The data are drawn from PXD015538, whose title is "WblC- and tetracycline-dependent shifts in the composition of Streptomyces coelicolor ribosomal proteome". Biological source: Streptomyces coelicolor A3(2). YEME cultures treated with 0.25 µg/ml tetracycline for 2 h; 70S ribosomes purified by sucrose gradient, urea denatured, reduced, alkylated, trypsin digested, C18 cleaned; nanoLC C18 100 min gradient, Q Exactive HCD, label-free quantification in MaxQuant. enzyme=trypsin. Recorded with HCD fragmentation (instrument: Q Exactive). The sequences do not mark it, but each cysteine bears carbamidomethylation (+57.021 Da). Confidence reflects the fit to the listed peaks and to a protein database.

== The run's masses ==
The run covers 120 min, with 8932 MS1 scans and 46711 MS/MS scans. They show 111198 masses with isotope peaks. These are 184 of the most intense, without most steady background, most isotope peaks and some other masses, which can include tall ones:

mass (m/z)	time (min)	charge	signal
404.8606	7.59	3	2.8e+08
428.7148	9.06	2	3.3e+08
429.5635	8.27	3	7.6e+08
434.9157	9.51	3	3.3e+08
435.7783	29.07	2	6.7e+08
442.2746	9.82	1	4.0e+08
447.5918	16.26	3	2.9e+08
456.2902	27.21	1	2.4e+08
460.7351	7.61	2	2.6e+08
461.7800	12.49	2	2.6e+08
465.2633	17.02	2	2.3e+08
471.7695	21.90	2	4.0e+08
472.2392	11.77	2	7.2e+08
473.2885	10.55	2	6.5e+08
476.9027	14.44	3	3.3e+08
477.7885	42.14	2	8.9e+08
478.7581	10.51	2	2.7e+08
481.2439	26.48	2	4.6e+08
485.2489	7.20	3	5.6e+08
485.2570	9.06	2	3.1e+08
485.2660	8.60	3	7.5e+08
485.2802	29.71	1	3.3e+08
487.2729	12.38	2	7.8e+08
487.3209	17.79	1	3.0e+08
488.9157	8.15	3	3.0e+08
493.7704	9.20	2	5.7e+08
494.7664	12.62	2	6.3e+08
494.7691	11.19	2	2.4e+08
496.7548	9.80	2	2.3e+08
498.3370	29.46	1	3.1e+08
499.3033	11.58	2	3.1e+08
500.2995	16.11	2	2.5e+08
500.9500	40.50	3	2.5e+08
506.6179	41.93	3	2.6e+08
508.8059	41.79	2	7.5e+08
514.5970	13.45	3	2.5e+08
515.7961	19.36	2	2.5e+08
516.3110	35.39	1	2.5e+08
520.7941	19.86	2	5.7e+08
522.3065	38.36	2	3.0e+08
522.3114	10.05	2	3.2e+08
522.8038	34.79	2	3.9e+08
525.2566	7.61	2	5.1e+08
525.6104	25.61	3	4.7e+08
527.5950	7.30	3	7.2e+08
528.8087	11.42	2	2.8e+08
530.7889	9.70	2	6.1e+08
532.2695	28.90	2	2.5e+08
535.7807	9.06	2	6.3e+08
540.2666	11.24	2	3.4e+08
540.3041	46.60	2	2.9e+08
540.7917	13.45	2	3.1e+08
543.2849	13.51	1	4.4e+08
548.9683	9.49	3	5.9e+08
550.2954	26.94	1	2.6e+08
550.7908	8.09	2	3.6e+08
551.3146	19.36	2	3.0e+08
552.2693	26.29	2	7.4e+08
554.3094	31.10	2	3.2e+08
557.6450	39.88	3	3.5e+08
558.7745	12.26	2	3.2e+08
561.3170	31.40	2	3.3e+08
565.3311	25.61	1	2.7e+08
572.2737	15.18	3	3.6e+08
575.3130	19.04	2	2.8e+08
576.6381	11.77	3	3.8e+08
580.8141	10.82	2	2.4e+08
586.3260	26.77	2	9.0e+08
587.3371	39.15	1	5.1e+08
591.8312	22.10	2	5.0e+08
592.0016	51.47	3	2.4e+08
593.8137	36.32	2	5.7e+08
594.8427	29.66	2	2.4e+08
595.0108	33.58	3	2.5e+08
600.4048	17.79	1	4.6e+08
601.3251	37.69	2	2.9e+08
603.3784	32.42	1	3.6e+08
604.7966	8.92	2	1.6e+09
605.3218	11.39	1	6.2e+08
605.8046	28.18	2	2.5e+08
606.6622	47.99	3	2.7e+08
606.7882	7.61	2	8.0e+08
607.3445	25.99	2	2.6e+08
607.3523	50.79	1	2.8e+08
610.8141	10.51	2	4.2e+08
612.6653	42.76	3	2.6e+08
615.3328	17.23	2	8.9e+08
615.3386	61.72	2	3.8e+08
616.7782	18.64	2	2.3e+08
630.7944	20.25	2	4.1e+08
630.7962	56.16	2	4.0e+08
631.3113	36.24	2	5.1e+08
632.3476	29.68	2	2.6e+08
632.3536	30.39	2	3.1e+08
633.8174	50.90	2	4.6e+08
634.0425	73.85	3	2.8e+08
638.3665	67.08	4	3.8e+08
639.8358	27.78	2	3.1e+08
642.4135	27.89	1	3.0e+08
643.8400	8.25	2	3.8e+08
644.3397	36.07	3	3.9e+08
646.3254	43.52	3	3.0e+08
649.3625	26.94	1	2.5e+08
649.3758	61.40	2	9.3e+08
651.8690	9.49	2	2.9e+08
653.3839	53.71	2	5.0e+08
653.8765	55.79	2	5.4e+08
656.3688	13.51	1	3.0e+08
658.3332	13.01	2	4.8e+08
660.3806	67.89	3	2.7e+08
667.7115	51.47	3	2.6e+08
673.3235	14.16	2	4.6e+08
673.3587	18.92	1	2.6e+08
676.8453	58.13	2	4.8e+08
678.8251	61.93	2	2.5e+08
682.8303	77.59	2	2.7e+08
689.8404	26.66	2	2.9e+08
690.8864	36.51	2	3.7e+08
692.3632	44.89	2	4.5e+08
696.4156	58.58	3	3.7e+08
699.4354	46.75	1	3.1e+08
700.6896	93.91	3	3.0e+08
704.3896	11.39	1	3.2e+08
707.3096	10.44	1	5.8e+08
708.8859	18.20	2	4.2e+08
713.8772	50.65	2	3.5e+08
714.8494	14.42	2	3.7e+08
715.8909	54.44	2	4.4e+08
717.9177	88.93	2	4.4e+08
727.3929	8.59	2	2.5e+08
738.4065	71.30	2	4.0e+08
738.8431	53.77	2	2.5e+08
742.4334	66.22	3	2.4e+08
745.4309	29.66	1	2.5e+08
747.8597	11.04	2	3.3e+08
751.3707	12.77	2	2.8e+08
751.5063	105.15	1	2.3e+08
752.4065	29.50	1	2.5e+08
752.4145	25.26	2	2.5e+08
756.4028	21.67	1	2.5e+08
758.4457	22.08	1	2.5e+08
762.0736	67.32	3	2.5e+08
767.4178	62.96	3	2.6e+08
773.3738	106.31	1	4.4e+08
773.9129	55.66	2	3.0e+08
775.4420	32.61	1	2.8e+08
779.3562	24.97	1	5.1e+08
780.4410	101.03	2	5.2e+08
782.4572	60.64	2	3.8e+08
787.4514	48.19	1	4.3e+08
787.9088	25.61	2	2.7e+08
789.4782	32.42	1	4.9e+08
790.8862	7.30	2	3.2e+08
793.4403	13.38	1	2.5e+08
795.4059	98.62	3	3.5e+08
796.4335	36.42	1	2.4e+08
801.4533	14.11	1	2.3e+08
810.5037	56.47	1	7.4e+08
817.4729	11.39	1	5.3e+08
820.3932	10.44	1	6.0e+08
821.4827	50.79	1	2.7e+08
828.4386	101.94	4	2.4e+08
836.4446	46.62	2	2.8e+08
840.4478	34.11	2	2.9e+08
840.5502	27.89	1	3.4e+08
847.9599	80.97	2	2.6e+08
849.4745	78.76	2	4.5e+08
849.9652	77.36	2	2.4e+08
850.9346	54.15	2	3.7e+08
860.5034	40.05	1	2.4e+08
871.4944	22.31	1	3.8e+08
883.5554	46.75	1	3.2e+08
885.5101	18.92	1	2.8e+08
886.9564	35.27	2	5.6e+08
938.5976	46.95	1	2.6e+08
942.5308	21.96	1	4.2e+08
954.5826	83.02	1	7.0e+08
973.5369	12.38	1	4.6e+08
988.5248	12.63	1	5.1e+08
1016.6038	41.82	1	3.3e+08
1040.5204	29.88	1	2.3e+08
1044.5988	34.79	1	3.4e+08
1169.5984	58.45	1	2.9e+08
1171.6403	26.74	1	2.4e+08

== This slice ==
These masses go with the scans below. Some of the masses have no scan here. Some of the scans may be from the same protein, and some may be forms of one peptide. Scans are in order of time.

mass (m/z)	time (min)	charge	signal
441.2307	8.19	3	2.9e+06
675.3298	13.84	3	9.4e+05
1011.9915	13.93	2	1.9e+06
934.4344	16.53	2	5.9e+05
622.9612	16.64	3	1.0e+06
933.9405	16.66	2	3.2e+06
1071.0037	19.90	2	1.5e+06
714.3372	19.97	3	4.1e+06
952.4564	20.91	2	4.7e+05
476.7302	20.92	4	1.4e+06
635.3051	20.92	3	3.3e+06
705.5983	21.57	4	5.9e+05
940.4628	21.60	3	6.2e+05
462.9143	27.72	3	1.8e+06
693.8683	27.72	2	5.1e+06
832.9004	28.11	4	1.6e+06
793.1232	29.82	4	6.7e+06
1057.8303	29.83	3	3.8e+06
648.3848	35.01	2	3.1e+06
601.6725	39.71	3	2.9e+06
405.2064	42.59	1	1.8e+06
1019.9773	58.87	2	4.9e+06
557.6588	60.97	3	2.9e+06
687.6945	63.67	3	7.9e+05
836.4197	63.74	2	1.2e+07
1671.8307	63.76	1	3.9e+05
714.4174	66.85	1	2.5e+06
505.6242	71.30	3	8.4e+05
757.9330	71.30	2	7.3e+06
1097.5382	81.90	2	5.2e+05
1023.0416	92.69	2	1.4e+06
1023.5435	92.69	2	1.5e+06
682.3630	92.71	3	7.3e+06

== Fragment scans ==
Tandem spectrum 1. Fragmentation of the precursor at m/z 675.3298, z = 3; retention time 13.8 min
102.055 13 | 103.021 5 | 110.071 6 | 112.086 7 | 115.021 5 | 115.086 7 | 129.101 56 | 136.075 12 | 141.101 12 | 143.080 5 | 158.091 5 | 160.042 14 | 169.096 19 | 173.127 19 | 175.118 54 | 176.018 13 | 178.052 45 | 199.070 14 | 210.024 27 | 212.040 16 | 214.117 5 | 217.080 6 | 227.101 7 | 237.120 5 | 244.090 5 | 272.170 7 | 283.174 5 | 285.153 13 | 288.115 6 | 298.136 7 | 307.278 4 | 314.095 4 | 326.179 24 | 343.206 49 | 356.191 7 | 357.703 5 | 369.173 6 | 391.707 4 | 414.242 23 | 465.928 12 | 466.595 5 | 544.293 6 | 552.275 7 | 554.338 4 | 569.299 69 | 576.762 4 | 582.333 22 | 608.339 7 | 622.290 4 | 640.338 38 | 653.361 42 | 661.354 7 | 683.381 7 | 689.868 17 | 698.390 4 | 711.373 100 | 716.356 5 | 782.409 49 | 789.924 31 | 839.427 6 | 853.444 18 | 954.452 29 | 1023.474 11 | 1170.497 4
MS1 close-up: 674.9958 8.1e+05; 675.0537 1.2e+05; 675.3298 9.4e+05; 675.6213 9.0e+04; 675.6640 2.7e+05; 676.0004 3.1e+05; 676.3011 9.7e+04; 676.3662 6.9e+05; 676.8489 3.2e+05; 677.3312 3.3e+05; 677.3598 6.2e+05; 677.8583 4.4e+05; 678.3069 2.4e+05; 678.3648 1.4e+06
Interpreted peaks: 175.118 [y1 +R], 569.299 [y5], 285.153 [y5^2], 640.338 [y6 +A], 853.444 [y9 +AAA], 343.206 [b3 +RVS], 414.242 [b4 +A], 582.333 [b6 +PA], 711.373 [b7 +E], 356.191 [b7^2], 782.409 [b8 +A], 391.707 [b8^2], 839.427 [b9 +G], 954.452 [b10 +D], 158.091 [y1-NH3], 552.275 [y5-NH3], 326.179 [b3-NH3], 1023.474 [b11-H2O], 576.762 [b12-H2O^2], 554.338 [a6], 683.381 [a7], 115.086 [int(AA-CO)], 141.101 [int(AP-CO)], 143.080 [int(AA)], 169.096 [int(AP)], 199.070 [int(SE-H2O)], 214.117 [int(AAA)], 217.080 [int(SE)], 227.101 [int(PE)], 244.090 [int(AGD)], 288.115 [int(SEA)], 298.136 [int(PAE)], 369.173 [int(APAE)], 102.055 [imm(E)], 112.086 [imm(R-NH3)]
Proposed peptide: RVSAPAEAGDSEAAAAPEPAR at M+1 (prob. 99%)

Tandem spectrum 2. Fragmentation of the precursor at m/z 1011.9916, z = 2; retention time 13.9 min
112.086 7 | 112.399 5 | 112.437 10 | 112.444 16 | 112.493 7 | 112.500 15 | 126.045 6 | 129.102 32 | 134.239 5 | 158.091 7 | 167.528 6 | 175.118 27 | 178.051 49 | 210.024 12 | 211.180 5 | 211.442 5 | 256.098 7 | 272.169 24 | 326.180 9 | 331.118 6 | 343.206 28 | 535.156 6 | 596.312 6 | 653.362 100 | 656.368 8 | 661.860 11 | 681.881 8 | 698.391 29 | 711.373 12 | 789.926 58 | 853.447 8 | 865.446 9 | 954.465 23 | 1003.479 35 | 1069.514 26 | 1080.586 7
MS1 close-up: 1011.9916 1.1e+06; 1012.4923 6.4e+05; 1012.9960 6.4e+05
Interpreted peaks: 175.118 [y1 +R], 853.447 [y9], 1069.514 [y11 +SE], 343.206 [b3 +RVS], 711.373 [b7], 954.465 [b10 +AGD], 158.091 [y1-NH3], 326.180 [b3-NH3], 1003.479 [prec-NH3^2], 112.086 [imm(R-NH3)]
Proposed peptide: RVSAPAEAGDSEAAAAPEPAR (prob. 90%)

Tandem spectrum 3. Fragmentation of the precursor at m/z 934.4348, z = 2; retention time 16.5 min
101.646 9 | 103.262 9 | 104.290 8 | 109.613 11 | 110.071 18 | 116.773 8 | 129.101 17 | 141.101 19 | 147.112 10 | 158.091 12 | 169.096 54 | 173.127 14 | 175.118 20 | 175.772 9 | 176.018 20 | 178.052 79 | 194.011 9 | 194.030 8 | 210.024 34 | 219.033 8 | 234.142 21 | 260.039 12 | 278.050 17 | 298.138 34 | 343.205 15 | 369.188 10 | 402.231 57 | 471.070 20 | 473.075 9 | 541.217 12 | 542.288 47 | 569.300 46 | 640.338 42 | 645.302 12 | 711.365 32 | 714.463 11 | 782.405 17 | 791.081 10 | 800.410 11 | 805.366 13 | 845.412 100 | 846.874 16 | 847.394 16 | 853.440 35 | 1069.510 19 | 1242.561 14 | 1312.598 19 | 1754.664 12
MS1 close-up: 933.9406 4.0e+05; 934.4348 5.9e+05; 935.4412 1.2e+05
Interpreted peaks: 175.118 [y1 +R], 343.205 [y3 +PA], 569.300 [y5 +PE], 640.338 [y6 +A], 711.365 [y7 +A], 782.405 [y8 +A], 853.440 [y9 +A], 1069.510 [y11 +SE], 1312.598 [y14 +AGD], 805.366 [y17^2 +PAE], 158.091 [y1-NH3], 169.096 [b2-H2O], 298.138 [int(PAE)], 541.217 [int(PAEAGD)]
Proposed peptide: VSAPAEAGDSEAAAAPEPAR at M+1 (prob. 90%)

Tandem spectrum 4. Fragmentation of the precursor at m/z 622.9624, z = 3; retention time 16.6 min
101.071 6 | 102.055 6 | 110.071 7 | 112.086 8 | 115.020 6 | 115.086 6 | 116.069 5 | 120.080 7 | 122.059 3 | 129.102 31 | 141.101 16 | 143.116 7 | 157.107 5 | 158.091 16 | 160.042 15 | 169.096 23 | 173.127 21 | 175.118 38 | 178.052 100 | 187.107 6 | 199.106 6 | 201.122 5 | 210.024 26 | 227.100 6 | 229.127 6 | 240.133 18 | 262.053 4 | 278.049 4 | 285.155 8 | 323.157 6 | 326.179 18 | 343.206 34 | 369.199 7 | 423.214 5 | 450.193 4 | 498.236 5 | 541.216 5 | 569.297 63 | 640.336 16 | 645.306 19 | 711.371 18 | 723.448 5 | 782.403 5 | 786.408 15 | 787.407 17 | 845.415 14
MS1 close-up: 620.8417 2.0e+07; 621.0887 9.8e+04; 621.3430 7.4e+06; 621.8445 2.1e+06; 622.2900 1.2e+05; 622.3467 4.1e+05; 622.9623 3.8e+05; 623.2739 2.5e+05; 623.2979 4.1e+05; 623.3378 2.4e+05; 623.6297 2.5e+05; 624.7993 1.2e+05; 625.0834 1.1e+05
Interpreted peaks: 175.118 [y1 +R], 343.206 [y3 +PA], 569.297 [y5 +PE], 285.155 [y5^2], 640.336 [y6 +A], 711.371 [y7 +A], 782.403 [y8 +A], 187.107 [b2 +VS], 157.107 [y1-H2O], 158.091 [y1-NH3], 229.127 [y2-NH3], 326.179 [y3-NH3], 169.096 [b2-H2O], 240.133 [b3-H2O], 199.106 [int(PE-CO)], 227.100 [int(PE)], 541.216 [int(PAEAGD)], 102.055 [imm(E)], 112.086 [imm(R-NH3)]
Proposed peptide: VSAPAEAGDSEAAAAPEPAR (prob. 90%)

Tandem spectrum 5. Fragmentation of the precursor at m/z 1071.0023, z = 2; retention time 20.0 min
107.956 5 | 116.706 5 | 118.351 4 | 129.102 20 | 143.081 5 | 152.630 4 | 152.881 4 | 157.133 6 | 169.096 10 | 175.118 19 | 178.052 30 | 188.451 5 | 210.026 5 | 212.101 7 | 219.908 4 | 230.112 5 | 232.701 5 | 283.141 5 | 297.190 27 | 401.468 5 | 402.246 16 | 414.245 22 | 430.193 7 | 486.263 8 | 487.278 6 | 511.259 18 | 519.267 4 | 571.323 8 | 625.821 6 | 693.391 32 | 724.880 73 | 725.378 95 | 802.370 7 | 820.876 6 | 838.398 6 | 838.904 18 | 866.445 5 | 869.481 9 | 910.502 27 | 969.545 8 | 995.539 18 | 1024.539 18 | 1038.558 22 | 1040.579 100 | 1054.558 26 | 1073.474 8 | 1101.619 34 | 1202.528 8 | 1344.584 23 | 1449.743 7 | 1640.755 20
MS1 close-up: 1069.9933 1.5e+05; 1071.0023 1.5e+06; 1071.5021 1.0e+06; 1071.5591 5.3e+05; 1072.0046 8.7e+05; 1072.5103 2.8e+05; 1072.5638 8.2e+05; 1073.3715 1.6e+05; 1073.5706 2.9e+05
Interpreted peaks: 175.118 [y1 +R], 414.245 [y4 +AAP], 802.370 [y8], 1073.474 [y11 +AAE], 1202.528 [y12 +E], 1344.584 [y14 +AA], 1640.755 [y17 +PAK], 143.081 [b2 +AA], 430.193 [b5 +ESA], 511.259 [y5-H2O]
Proposed peptide: AAESAAPAKAAEAAESGEDAAPR (prob. 90%)

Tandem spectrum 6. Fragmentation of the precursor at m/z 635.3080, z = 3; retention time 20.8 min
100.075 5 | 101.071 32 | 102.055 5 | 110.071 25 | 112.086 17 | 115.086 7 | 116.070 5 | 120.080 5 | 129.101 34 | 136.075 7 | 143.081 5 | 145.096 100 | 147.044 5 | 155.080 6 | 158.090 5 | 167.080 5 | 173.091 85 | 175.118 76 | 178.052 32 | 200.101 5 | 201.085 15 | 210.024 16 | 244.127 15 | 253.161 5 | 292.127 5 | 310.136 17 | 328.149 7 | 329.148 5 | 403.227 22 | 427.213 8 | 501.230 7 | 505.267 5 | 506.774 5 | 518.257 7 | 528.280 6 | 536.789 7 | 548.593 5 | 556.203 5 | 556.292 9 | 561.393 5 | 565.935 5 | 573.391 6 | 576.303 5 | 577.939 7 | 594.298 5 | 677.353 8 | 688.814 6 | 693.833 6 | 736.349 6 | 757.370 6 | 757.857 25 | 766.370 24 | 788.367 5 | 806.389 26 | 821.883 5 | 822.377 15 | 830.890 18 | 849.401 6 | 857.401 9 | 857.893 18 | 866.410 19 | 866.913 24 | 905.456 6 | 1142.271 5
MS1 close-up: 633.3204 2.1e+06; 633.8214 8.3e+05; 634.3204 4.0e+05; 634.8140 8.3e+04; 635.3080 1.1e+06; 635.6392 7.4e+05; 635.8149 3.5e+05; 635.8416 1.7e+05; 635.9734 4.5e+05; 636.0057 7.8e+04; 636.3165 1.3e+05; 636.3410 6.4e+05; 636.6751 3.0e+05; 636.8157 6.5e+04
Interpreted peaks: 175.118 [y1 +R], 403.227 [y3 +VE], 518.257 [y4 +D], 536.789 [y8^2], 766.370 [y13^2], 830.890 [y14^2 +E], 866.410 [y15^2 +A], 577.939 [y15^3], 173.091 [b2 +TA], 244.127 [b3 +A], 501.230 [b6 +EGA], 693.833 [b13^2], 158.090 [y1-NH3], 528.280 [y8-NH3^2], 757.370 [y13-H2O^2], 757.857 [y13-NH3^2], 821.883 [y14-H2O^2], 822.377 [y14-NH3^2], 857.401 [y15-H2O^2], 857.893 [y15-NH3^2], 155.080 [b2-H2O], 145.096 [a2], 115.086 [int(AA-CO)], 143.081 [int(AA)], 201.085 [int(AE)], 102.055 [imm(E)], 112.086 [imm(R-NH3)], 866.913 [y15^2 M+1]
Proposed peptide: TAAEGASEDELRRDVER (prob. 99%)

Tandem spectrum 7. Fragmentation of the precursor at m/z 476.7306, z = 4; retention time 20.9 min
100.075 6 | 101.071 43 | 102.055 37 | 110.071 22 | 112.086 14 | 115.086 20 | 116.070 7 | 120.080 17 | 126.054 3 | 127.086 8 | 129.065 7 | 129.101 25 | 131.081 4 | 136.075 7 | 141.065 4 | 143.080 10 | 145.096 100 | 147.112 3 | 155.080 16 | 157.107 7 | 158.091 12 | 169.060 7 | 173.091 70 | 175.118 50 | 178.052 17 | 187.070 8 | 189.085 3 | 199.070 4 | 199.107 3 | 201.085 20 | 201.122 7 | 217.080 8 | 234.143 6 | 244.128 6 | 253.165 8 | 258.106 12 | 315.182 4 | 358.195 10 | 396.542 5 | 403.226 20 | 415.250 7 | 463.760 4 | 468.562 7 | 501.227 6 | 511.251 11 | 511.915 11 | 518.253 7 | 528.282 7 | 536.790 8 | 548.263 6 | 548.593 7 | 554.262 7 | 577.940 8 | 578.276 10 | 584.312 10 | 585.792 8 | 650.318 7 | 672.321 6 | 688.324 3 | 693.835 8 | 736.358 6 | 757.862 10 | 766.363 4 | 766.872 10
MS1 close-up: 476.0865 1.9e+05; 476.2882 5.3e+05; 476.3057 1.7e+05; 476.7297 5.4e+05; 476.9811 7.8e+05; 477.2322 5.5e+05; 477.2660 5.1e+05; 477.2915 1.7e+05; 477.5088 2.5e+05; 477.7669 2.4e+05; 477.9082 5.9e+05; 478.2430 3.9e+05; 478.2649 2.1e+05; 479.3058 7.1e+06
Same neutral mass as scan 6, at another charge and at about the same time. Recurring here: that scan's b6, b13^2, y1, y3, y4, y8^2, y13^2 and y15^3.
Interpreted peaks: 175.118 [y1 +R], 403.226 [y3 +VE], 518.253 [y4 +D], 315.182 [y7^3 +LRR], 536.790 [y8^2 +E], 358.195 [y8^3], 396.542 [y9^3 +D], 468.562 [y11^3 +SE], 766.363 [y13^2 +GA], 511.251 [y13^3], 554.262 [y14^3 +E], 577.940 [y15^3 +A], 173.091 [b2 +TA], 244.128 [b3 +A], 501.227 [b6 +EGA], 693.835 [b13^2], 157.107 [y1-H2O], 158.091 [y1-NH3], 463.760 [y7-NH3^2], 528.282 [y8-NH3^2], 585.792 [y9-NH3^2], 650.318 [y10-NH3^2], 757.862 [y13-NH3^2], 155.080 [b2-H2O], 145.096 [a2], 101.071 [int(GA-CO)], 115.086 [int(AA-CO)], 129.065 [int(GA)], 143.080 [int(AA)], 169.060 [int(EG-H2O)], 187.070 [int(EG)], 189.085 [int(SE-CO)], 199.070 [int(SE-H2O)], 201.085 [int(AE)], 217.080 [int(SE)], 258.106 [int(AEG)], 102.055 [imm(E)], 112.086 [imm(R-NH3)], 578.276 [y15^3 M+1]
Proposed peptide: TAAEGASEDELRRDVER (prob. 99%)

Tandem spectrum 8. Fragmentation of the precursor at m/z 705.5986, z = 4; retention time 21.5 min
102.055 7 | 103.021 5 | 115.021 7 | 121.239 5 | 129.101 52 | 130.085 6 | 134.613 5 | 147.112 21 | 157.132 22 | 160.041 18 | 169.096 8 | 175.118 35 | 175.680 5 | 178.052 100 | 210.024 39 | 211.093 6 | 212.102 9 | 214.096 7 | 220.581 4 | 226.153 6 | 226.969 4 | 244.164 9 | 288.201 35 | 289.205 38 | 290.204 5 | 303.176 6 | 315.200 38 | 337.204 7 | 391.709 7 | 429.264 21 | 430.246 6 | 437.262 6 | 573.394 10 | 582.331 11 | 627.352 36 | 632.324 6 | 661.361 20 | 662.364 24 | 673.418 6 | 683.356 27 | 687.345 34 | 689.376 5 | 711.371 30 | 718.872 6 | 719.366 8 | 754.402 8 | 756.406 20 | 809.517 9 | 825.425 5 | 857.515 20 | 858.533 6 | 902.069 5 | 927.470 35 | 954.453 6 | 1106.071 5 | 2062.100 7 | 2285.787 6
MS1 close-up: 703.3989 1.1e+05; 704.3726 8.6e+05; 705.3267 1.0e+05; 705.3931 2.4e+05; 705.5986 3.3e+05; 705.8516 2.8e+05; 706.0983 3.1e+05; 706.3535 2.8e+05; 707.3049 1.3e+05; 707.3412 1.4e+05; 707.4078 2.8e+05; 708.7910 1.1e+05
Interpreted peaks: 147.112 [y1 +K], 315.200 [y3 +PA], 683.356 [y14^2], 718.872 [y15^2 +A], 825.425 [y18^2 +AAA], 582.331 [b6], 711.371 [b7 +E], 391.709 [b8^2 +A], 954.453 [b10 +GD], 129.101 [y1-H2O], 130.085 [y1-NH3], 102.055 [imm(E)]
Proposed peptide: RVSAPAEAGDSEAAAAPEPARAAESAAPAK (prob. 90%)

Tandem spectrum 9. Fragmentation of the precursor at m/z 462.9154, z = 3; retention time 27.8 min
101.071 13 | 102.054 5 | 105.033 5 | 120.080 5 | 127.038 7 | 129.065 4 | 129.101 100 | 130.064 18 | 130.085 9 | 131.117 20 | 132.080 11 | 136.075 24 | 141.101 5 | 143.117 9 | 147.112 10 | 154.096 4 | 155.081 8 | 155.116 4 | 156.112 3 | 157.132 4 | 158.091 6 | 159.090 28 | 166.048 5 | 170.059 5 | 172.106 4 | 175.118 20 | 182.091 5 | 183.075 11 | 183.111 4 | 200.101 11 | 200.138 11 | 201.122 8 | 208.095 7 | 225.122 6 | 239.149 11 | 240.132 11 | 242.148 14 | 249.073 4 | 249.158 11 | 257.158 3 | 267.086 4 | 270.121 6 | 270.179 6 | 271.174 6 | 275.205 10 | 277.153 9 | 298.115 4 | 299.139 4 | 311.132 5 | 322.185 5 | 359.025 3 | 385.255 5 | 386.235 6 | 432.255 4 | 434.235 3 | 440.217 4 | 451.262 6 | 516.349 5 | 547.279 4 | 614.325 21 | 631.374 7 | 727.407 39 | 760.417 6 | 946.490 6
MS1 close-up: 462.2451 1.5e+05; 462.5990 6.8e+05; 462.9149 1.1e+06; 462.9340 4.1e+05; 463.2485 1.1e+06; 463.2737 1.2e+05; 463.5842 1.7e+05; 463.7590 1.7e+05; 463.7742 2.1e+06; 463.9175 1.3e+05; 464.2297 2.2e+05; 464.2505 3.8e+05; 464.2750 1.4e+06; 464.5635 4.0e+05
Interpreted peaks: 147.112 [y1 +K], 275.205 [y2 +K], 516.349 [y4 +IQ], 631.374 [y5 +D], 760.417 [y6 +E], 946.490 [y7 +W], 242.148 [b2 +LQ], 129.101 [y1-H2O], 130.085 [y1-NH3], 385.255 [y3-H2O], 386.235 [y3-NH3], 225.122 [b2-NH3], 101.071 [imm(Q)], 102.054 [imm(E)], 159.090 [imm(W)]
Proposed peptide: LQAQWEDIQKK (prob. 99%)

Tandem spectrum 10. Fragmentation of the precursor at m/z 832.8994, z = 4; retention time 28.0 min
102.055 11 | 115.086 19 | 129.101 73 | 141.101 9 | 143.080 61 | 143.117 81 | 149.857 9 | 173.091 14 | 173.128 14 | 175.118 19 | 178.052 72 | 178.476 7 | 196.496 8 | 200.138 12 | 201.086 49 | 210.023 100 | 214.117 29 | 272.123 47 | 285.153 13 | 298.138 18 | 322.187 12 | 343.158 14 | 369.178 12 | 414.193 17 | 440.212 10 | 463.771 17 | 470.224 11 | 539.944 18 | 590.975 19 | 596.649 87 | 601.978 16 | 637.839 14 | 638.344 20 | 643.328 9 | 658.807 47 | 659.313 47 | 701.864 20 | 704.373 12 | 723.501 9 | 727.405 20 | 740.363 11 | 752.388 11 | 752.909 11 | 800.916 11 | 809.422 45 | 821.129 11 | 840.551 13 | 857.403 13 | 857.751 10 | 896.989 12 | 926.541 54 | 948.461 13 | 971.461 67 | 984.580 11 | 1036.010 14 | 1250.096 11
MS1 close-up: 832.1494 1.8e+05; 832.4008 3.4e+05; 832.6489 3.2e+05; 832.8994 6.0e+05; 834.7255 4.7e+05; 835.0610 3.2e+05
Interpreted peaks: 175.118 [y1 +R], 971.461 [y19^2], 1250.096 [y25^2], 143.080 [b2 +AA], 214.117 [b3 +A], 343.158 [b4 +E], 414.193 [b5 +A], 115.086 [a2], 102.055 [imm(E)]
Proposed peptide: AAAEAAAEAAGAETAKPAEESVGAAPEEQSAASRR at M+3 (prob. 60%)

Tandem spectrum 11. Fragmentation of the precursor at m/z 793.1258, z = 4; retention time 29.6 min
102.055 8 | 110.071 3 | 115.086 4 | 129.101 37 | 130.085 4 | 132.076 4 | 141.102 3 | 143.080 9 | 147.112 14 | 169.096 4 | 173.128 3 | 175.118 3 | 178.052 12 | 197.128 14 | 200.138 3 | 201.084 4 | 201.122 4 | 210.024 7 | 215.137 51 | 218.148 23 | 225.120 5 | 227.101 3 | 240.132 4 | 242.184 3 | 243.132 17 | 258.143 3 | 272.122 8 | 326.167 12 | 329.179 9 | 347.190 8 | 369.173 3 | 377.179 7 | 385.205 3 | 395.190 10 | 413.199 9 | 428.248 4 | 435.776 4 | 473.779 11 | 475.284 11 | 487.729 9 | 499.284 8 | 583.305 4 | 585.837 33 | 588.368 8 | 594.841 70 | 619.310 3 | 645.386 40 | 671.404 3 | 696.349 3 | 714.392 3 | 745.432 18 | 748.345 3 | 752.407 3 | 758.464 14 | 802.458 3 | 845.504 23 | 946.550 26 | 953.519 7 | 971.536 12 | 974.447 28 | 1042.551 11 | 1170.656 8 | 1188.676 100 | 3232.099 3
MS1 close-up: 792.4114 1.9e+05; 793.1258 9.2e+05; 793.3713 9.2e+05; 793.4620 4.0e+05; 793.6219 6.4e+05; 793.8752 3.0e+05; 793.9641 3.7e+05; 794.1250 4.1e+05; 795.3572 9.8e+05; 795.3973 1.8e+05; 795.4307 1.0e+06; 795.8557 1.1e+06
Interpreted peaks: 175.118 [y1 +R], 619.310 [y6], 748.345 [y7 +E], 974.447 [y9 +PE], 487.729 [y9^2], 143.080 [b2 +AA], 115.086 [a2], 102.055 [imm(E)]
Proposed peptide: AAAEAAAEAAGAETAKPAEESVGAAPEEQSAASR (prob. 60%)

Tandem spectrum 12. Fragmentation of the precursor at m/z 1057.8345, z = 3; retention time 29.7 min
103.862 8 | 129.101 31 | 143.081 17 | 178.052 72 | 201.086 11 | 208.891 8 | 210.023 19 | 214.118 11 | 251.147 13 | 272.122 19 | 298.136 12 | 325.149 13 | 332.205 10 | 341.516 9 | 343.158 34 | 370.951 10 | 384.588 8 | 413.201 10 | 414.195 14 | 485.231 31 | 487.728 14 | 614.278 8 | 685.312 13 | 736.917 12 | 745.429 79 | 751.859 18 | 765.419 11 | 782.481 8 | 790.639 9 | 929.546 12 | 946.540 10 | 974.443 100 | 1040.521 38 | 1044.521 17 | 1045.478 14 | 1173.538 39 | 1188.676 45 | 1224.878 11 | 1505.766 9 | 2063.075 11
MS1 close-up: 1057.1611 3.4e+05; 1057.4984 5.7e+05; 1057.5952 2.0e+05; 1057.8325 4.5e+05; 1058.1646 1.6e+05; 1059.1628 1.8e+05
Interpreted peaks: 974.443 [y9], 487.728 [y9^2], 1045.478 [y10 +A], 1173.538 [y12 +GA], 143.081 [b2 +AA], 214.118 [b3 +A], 343.158 [b4 +E], 414.195 [b5 +A], 485.231 [b6 +A], 685.312 [b8 +AE], 325.149 [b4-H2O], 272.122 [int(AAE)], 298.136 [int(PAE)]
Proposed peptide: AAAEAAAEAAGAETAKPAEESVGAAPEEQSAASR at M+2 (prob. 90%)

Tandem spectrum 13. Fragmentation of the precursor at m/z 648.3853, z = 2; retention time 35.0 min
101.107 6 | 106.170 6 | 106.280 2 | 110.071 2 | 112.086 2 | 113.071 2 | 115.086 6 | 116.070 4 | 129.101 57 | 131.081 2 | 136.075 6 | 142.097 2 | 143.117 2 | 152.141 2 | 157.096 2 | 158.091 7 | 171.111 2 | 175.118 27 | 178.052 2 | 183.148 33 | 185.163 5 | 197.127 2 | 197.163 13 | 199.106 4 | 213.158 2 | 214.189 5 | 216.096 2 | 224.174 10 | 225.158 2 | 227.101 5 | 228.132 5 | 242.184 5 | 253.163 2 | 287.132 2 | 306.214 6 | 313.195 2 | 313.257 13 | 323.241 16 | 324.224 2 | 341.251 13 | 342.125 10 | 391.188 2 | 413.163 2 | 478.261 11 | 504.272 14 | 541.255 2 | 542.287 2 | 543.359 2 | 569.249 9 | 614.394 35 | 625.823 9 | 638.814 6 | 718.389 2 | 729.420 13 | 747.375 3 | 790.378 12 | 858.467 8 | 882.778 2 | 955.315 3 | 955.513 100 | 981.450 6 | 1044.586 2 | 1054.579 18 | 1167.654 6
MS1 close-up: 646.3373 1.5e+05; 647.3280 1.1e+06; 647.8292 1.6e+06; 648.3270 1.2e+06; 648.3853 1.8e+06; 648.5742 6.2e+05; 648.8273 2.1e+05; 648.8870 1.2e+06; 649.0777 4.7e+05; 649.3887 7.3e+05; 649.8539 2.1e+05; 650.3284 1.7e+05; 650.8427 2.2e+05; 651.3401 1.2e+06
Interpreted peaks: 175.118 [y1 +R], 543.359 [y5], 614.394 [y6 +A], 729.420 [y7 +D], 858.467 [y8 +E], 955.513 [y9 +P], 478.261 [y9^2], 1054.579 [y10 +V], 1167.654 [y11 +I], 242.184 [b2 +KI], 341.251 [b3 +V], 158.091 [y1-NH3], 224.174 [b2-H2O], 225.158 [b2-NH3], 323.241 [b3-H2O], 324.224 [b3-NH3], 101.107 [a1], 214.189 [a2], 313.257 [a3], 129.101 [int(GV-CO)], 157.096 [int(GV)], 185.163 [int(IV-CO)], 197.127 [int(VP)], 199.106 [int(PE-CO)], 213.158 [int(IV)], 227.101 [int(PE)], 228.132 [int(AGV)], 342.125 [int(PED)], 413.163 [int(PEDA)], 569.249 [int(PEDAGV)], 112.086 [imm(R-NH3)]
Proposed peptide: KIVPEDAGVIVR (prob. 99%)

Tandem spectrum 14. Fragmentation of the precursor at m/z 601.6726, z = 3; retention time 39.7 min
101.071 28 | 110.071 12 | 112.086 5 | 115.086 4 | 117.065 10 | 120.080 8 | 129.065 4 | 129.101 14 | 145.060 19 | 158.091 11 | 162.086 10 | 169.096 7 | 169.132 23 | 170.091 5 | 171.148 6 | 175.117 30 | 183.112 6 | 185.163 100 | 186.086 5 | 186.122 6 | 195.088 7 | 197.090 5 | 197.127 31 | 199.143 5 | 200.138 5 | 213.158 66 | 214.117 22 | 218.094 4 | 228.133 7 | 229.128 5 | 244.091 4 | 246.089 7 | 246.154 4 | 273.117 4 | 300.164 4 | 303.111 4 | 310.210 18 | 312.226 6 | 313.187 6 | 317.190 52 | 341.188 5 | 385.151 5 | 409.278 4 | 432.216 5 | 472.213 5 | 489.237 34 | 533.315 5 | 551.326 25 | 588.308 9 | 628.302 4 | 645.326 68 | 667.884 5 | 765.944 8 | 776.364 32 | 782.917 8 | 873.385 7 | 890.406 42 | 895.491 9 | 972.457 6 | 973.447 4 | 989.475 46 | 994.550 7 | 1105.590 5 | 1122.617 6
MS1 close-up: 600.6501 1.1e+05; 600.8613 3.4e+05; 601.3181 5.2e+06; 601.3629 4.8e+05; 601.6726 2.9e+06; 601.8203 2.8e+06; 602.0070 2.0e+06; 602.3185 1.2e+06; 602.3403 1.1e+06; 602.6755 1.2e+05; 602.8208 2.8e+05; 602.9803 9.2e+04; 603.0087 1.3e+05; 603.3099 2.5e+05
Interpreted peaks: 341.188 [y3 +GHK], 551.326 [y5 +PI], 895.491 [y8 +TKD], 994.550 [y9 +V], 1122.617 [y10 +Q], 667.884 [y12^2 +LV], 765.944 [y14^2 +PV], 145.060 [b2 +SG], 273.117 [b3 +Q], 129.101 [y1-H2O], 1105.590 [y10-NH3], 117.065 [a2], 101.071 [imm(Q)], 110.071 [imm(H)]
Proposed peptide: SGQPVLVQVTKDPIGHK (prob. 90%)
Further peaks fit a co-eluting peptide: IVVNMGVGDAAR, 2+, precursor 601.32. Ions: 175.117 [y1], 213.158 [b2], 246.154 [y2], 312.226 [b3], 317.190 [y3], 432.216 [y4], 489.237 [y5], 588.308 [y6], 645.326 [y7], 776.364 [y8], 890.406 [y9], 989.475 [y10]

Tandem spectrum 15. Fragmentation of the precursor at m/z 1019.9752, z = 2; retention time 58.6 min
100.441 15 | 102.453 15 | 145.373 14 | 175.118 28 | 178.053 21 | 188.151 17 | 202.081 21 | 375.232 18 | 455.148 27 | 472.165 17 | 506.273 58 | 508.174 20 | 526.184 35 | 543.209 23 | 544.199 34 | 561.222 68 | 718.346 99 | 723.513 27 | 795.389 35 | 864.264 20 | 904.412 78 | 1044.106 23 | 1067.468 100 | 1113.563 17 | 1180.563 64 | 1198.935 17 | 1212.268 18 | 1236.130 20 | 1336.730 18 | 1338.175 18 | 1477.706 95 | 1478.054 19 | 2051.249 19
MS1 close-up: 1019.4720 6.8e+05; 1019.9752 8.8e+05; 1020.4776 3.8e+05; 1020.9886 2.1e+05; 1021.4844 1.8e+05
Interpreted peaks: 175.118 [y1 +R], 375.232 [y3 +TV], 506.273 [y4 +M], 718.346 [y6 +PD], 904.412 [y8 +GE], 1067.468 [y9 +Y], 1180.563 [y10 +L], 1477.706 [y13 +PSL], 202.081 [b3 +SGG], 561.222 [b7], 472.165 [b6-H2O], 543.209 [b7-H2O], 544.199 [b7-NH3]
Proposed peptide: SGGSSNAPSLLYGEPDMTVR at M+1 (prob. 90%)

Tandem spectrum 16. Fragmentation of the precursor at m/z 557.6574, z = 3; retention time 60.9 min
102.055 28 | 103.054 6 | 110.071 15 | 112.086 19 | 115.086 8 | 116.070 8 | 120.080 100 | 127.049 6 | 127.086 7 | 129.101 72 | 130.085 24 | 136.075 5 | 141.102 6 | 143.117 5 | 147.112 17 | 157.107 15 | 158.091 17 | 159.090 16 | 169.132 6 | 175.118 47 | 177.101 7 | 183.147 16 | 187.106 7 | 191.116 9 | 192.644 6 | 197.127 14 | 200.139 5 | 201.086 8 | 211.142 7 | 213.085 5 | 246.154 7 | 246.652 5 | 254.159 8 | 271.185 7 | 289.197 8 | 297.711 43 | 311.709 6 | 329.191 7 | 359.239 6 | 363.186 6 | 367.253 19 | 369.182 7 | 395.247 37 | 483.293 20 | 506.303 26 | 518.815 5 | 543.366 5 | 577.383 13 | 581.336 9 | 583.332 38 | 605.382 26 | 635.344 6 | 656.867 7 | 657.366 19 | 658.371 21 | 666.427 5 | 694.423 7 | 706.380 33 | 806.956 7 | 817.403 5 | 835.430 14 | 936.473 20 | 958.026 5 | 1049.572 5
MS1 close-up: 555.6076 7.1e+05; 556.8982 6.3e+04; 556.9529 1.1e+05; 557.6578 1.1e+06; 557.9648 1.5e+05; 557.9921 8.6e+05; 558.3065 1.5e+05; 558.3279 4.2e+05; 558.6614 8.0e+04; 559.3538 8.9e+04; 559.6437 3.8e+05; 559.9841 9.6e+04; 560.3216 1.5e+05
Interpreted peaks: 175.118 [y1 +R], 246.154 [y2 +A], 359.239 [y3 +L], 506.303 [y4 +F], 635.344 [y5 +E], 706.380 [y6 +A], 835.430 [y7 +E], 936.473 [y8 +T], 1049.572 [y9 +I], 157.107 [b2^2 +RR], 311.709 [b5^2 +VPI], 483.293 [b8^2 +ITE], 518.815 [b9^2 +A], 583.332 [b10^2 +E], 656.867 [b11^2 +F], 158.091 [y1-NH3], 817.403 [y7-H2O], 395.247 [b3-NH3], 246.652 [b4-NH3^2], 605.382 [b5-NH3], 169.132 [int(VP-CO)], 183.147 [int(PI-CO)], 197.127 [int(VP)], 201.086 [int(EA)], 211.142 [int(PI)], 102.055 [imm(E)], 112.086 [imm(R-NH3)], 120.080 [imm(F)]
Proposed peptide: RRVPIITEAEFLAR (prob. 99%)

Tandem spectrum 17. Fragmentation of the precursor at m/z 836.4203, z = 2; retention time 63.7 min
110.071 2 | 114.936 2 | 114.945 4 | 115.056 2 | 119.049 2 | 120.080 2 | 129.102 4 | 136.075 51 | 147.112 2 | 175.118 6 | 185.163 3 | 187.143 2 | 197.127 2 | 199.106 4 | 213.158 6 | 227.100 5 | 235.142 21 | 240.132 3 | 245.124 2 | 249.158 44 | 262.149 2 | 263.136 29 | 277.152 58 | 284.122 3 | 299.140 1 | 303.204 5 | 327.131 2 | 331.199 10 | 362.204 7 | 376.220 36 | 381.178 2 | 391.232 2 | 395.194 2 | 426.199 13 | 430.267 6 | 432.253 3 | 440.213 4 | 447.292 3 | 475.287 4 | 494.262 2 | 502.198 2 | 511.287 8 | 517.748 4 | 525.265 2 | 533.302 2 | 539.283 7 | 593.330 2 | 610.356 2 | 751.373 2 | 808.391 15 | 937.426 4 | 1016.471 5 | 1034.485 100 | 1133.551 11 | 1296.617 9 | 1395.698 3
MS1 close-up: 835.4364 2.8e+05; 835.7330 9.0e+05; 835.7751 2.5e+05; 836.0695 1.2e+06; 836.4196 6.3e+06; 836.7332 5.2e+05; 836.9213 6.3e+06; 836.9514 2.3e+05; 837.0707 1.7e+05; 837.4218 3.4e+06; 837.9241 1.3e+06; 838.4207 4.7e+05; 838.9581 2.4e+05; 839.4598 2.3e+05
Interpreted peaks: 175.118 [y1 +R], 262.149 [y2 +S], 432.253 [y4 +GI], 533.302 [y5 +T], 751.373 [y7 +SM], 808.391 [y8 +G], 937.426 [y9 +E], 1034.485 [y10 +P], 517.748 [y10^2], 1133.551 [y11 +V], 1296.617 [y12 +Y], 1395.698 [y13 +V], 277.152 [b2 +YL], 376.220 [b3 +V], 539.283 [b4 +Y], 245.124 [y2-NH3], 1016.471 [y10-H2O], 249.158 [a2], 511.287 [a4], 185.163 [int(LV-CO)], 197.127 [int(VP)], 199.106 [int(PE-CO)], 213.158 [int(LV)], 227.100 [int(PE)], 235.142 [int(VY-CO)], 263.136 [int(VY)], 284.122 [int(PEG)], 362.204 [int(VYV)], 475.287 [int(LVYV)], 136.075 [imm(Y)]
Proposed peptide: YLVYVPEGSMTGISR (prob. 99%)

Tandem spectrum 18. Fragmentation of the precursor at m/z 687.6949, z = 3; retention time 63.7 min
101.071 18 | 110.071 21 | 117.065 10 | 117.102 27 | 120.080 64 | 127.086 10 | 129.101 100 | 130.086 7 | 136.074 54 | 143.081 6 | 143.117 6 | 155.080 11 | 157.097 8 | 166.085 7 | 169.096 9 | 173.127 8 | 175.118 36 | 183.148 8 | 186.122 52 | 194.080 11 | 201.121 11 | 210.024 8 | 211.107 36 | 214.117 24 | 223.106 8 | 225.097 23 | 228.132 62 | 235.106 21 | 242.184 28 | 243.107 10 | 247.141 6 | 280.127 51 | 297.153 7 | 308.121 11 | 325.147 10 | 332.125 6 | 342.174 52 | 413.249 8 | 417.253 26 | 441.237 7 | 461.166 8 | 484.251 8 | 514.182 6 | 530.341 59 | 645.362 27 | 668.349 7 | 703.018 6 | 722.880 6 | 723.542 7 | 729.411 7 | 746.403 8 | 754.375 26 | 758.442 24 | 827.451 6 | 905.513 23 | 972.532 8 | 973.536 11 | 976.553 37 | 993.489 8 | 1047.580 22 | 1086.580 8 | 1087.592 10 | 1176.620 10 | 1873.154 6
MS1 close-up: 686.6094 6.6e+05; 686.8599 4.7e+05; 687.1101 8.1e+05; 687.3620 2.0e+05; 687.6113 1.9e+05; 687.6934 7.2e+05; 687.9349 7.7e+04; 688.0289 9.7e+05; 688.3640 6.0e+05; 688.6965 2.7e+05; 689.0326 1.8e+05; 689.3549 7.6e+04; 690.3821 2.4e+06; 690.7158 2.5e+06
Interpreted peaks: 175.118 [y1 +R], 417.253 [y4 +GKG], 530.341 [y5 +I], 645.362 [y6 +D], 758.442 [y7 +I], 905.513 [y8 +F], 976.553 [y9 +A], 1047.580 [y10 +A], 1176.620 [y11 +E], 754.375 [y14^2 +PSM(+15.99)], 228.132 [b2 +VQ], 342.174 [b3 +N], 441.237 [b4 +V], 211.107 [b2-NH3], 325.147 [b3-NH3], 413.249 [a4], 143.081 [int(AA)], 186.122 [int(GK)], 214.117 [int(NV)], 243.107 [int(QN)], 332.125 [int(PSM(+15.99))], 461.166 [int(PSM(+15.99)E)], 101.071 [imm(Q)], 120.080 [imm(F)]
Proposed peptide: VQNVLPSM(+15.99)EAAFIDIGKGR (prob. 99%)

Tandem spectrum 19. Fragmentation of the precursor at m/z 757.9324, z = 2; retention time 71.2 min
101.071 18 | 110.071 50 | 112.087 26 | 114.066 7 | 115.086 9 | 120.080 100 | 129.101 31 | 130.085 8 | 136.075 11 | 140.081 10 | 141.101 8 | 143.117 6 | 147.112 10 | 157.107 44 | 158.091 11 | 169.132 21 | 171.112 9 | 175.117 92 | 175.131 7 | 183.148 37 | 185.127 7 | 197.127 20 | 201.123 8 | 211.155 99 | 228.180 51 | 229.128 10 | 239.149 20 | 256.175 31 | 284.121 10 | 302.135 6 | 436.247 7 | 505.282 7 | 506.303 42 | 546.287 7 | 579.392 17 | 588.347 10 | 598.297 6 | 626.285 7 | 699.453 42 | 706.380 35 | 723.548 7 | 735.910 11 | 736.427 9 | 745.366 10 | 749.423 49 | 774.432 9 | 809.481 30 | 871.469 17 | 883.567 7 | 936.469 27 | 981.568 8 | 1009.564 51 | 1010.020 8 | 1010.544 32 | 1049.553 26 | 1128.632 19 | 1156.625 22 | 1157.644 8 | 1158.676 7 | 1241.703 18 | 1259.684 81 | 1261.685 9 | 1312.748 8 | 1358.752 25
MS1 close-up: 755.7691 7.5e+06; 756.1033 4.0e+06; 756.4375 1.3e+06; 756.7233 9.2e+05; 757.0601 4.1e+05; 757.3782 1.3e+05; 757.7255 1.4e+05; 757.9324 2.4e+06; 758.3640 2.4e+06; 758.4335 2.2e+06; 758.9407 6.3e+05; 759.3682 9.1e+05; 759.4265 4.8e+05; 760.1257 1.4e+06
Compared with scan 16, the neutral mass is about 156.10 Da lighter. The peaks in common include that scan's y1, y4, y6, y8 and y9. Moved by the same mass, divided by the ion's charge: scan 16's b10^2 to 505.282 (b9^2 here).
Interpreted peaks: 175.117 [y1 +R], 506.303 [y4 +FLA], 706.380 [y6 +AE], 936.469 [y8 +TE], 1049.553 [y9 +I], 1259.684 [y11 +PI], 1358.752 [y12 +V], 256.175 [b2 +RV], 579.392 [b5 +PII], 809.481 [b7 +TE], 1009.564 [b9 +AE], 505.282 [b9^2], 1156.625 [b10 +F], 157.107 [y1-H2O], 158.091 [y1-NH3], 229.128 [y2-NH3], 239.149 [b2-NH3], 228.180 [a2], 981.568 [a9], 1128.632 [a10], 749.423 [prec-NH3^2], 169.132 [int(VP-CO)], 185.127 [int(LA)], 197.127 [int(VP)], 112.087 [imm(R-NH3)], 120.080 [imm(F)]
Proposed peptide: RVPIITEAEFLAR (prob. 99%)

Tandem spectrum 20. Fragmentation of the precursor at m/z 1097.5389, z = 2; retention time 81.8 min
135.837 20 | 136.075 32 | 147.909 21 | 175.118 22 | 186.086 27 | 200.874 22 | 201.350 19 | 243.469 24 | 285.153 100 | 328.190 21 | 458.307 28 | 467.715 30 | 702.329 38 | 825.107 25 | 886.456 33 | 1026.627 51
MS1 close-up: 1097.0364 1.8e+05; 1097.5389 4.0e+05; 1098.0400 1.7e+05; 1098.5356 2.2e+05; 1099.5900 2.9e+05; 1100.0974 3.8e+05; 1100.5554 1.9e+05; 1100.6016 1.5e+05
Interpreted peaks: 175.118 [y1 +R], 702.329 [y7], 886.456 [y9 +AL], 186.086 [b2 +NA], 285.153 [b3 +V], 136.075 [imm(Y)]
Proposed peptide: NAVLYAGEVNFEALGMANGPR at M+1 (prob. 90%)

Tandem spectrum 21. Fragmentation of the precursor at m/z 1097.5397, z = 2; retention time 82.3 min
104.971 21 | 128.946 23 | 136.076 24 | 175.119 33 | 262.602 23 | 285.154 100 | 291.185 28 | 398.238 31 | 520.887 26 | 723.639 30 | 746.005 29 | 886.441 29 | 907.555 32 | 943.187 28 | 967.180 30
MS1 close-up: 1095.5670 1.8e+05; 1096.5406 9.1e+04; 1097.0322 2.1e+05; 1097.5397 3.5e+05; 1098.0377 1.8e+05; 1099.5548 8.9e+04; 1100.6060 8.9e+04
Interpreted peaks: 175.119 [y1 +R], 886.441 [y9], 285.154 [b3 +NAV], 398.238 [b4 +L], 136.076 [imm(Y)]
Proposed peptide: NAVLYAGEVNFEALGMANGPR at M+1 (prob. 60%)

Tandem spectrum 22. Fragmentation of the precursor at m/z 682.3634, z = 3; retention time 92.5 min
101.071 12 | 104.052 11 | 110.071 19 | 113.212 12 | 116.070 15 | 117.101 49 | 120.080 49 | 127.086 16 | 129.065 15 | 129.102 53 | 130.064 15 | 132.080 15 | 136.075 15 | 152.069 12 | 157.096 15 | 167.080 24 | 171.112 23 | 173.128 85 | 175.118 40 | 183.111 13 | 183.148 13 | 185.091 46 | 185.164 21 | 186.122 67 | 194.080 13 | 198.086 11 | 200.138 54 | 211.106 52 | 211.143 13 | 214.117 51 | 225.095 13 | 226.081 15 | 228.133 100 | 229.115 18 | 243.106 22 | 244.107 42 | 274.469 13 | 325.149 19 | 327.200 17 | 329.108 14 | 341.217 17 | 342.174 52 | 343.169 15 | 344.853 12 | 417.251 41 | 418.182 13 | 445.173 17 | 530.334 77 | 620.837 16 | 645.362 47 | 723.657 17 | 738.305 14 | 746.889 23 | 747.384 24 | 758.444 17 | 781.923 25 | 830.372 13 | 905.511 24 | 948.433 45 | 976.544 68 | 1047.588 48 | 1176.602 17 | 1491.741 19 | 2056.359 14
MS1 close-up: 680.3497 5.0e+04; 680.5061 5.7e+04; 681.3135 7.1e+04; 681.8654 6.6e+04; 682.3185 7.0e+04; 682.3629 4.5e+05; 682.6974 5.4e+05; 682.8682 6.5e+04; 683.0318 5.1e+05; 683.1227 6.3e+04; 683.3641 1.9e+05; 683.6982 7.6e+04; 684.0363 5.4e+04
Against scan 18, this peptide measures about 15.99 Da lighter. Recurring here: scan 18's y1, y4, y5, y6, y7, y8, y9 and y10.
Interpreted peaks: 175.118 [y1 +R], 417.251 [y4 +GKG], 530.334 [y5 +I], 645.362 [y6 +D], 758.444 [y7 +I], 905.511 [y8 +F], 976.544 [y9 +A], 1047.588 [y10 +A], 1491.741 [y14], 228.133 [b2 +VQ], 342.174 [b3 +N], 211.106 [b2-NH3], 325.149 [b3-NH3], 200.138 [a2], 157.096 [int(PS-CO)], 167.080 [int(PS-H2O)], 171.112 [int(IG)], 183.148 [int(LP-CO)], 185.091 [int(PS)], 186.122 [int(GK)], 211.143 [int(LP)], 214.117 [int(NV)], 229.115 [int(ID)], 243.106 [int(QN)], 327.200 [int(NVL)], 445.173 [int(PSME)], 101.071 [imm(Q)], 104.052 [imm(M)], 120.080 [imm(F)]
Proposed peptide: VQNVLPSMEAAFIDIGKGR (prob. 99%)

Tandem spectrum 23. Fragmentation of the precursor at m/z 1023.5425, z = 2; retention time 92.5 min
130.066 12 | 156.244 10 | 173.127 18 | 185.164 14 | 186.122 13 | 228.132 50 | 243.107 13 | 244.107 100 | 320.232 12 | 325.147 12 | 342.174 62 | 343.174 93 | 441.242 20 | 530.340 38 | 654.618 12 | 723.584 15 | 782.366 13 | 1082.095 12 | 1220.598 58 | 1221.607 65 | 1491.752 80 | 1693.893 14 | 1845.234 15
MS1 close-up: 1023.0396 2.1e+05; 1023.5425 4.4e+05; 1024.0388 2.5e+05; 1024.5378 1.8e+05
Interpreted peaks: 530.340 [y5], 1491.752 [y14], 228.132 [b2 +VQ], 342.174 [b3 +N], 441.242 [b4 +V], 325.147 [b3-NH3]
Proposed peptide: VQNVLPSMEAAFIDIGKGR at M+1 (prob. 90%)

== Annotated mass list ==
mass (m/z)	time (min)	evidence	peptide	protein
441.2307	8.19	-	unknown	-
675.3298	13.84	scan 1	RVSAPAEAGDSEAAAAPEPAR at M+1	Ribonuclease E (Q9L1H8)
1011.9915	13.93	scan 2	RVSAPAEAGDSEAAAAPEPAR	Ribonuclease E (Q9L1H8)
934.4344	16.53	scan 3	VSAPAEAGDSEAAAAPEPAR at M+1	Ribonuclease E (Q9L1H8)
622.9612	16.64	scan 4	VSAPAEAGDSEAAAAPEPAR	Ribonuclease E (Q9L1H8)
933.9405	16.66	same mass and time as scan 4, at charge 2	VSAPAEAGDSEAAAAPEPAR	Ribonuclease E (Q9L1H8)
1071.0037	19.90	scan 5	AAESAAPAKAAEAAESGEDAAPR	Ribonuclease E (Q9L1H8)
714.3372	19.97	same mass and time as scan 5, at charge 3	AAESAAPAKAAEAAESGEDAAPR	Ribonuclease E (Q9L1H8)
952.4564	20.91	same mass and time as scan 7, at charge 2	TAAEGASEDELRRDVER	Ribonuclease E (Q9L1H8)
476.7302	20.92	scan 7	TAAEGASEDELRRDVER	Ribonuclease E (Q9L1H8)
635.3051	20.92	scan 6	TAAEGASEDELRRDVER	Ribonuclease E (Q9L1H8)
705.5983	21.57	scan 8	RVSAPAEAGDSEAAAAPEPARAAESAAPAK	Ribonuclease E (Q9L1H8)
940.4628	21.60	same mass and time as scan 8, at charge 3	RVSAPAEAGDSEAAAAPEPARAAESAAPAK	Ribonuclease E (Q9L1H8)
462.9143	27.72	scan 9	LQAQWEDIQKK	Ribonuclease E (Q9L1H8)
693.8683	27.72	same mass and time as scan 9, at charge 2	LQAQWEDIQKK	Ribonuclease E (Q9L1H8)
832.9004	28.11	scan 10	AAAEAAAEAAGAETAKPAEESVGAAPEEQSAASRR at M+3 (uncertain)	Ribonuclease E (Q9L1H8), if the peptide is right
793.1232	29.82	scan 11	AAAEAAAEAAGAETAKPAEESVGAAPEEQSAASR (uncertain)	Ribonuclease E (Q9L1H8), if the peptide is right
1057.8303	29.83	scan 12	AAAEAAAEAAGAETAKPAEESVGAAPEEQSAASR at M+2	Ribonuclease E (Q9L1H8)
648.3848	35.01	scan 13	KIVPEDAGVIVR	Ribonuclease E (Q9L1H8)
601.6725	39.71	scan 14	SGQPVLVQVTKDPIGHK	Ribonuclease E (Q9L1H8)
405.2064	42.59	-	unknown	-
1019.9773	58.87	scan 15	SGGSSNAPSLLYGEPDMTVR at M+1	Ribonuclease E (Q9L1H8)
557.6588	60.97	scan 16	RRVPIITEAEFLAR	Ribonuclease E (Q9L1H8)
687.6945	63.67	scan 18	VQNVLPSM(+15.99)EAAFIDIGKGR	Ribonuclease E (Q9L1H8)
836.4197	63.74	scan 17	YLVYVPEGSMTGISR	Ribonuclease E (Q9L1H8)
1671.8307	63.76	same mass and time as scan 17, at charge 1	YLVYVPEGSMTGISR	Ribonuclease E (Q9L1H8)
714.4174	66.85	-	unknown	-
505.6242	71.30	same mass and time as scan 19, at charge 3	RVPIITEAEFLAR	Ribonuclease E (Q9L1H8)
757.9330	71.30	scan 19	RVPIITEAEFLAR	Ribonuclease E (Q9L1H8)
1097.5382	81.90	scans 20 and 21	NAVLYAGEVNFEALGMANGPR at M+1	Ribonuclease E (Q9L1H8)
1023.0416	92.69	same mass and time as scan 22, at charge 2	VQNVLPSMEAAFIDIGKGR	Ribonuclease E (Q9L1H8)
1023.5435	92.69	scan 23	VQNVLPSMEAAFIDIGKGR at M+1	Ribonuclease E (Q9L1H8)
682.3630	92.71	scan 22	VQNVLPSMEAAFIDIGKGR	Ribonuclease E (Q9L1H8)

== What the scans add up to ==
- Scans 1, 2, 3, 4, 5, 6, 7, 8, 9, 12, 13, 14, 15, 16, 17, 18, 19, 20, 22 and 23: 15 peptides of Ribonuclease E (SCO2599, Q9L1H8). These scans cover residues 209-252, 310-343, 546-559, 608-647, 655-671, 685-699, 715-754 and 757-776 of its 1340 residues. Scans 10, 11 and 21 may belong here too.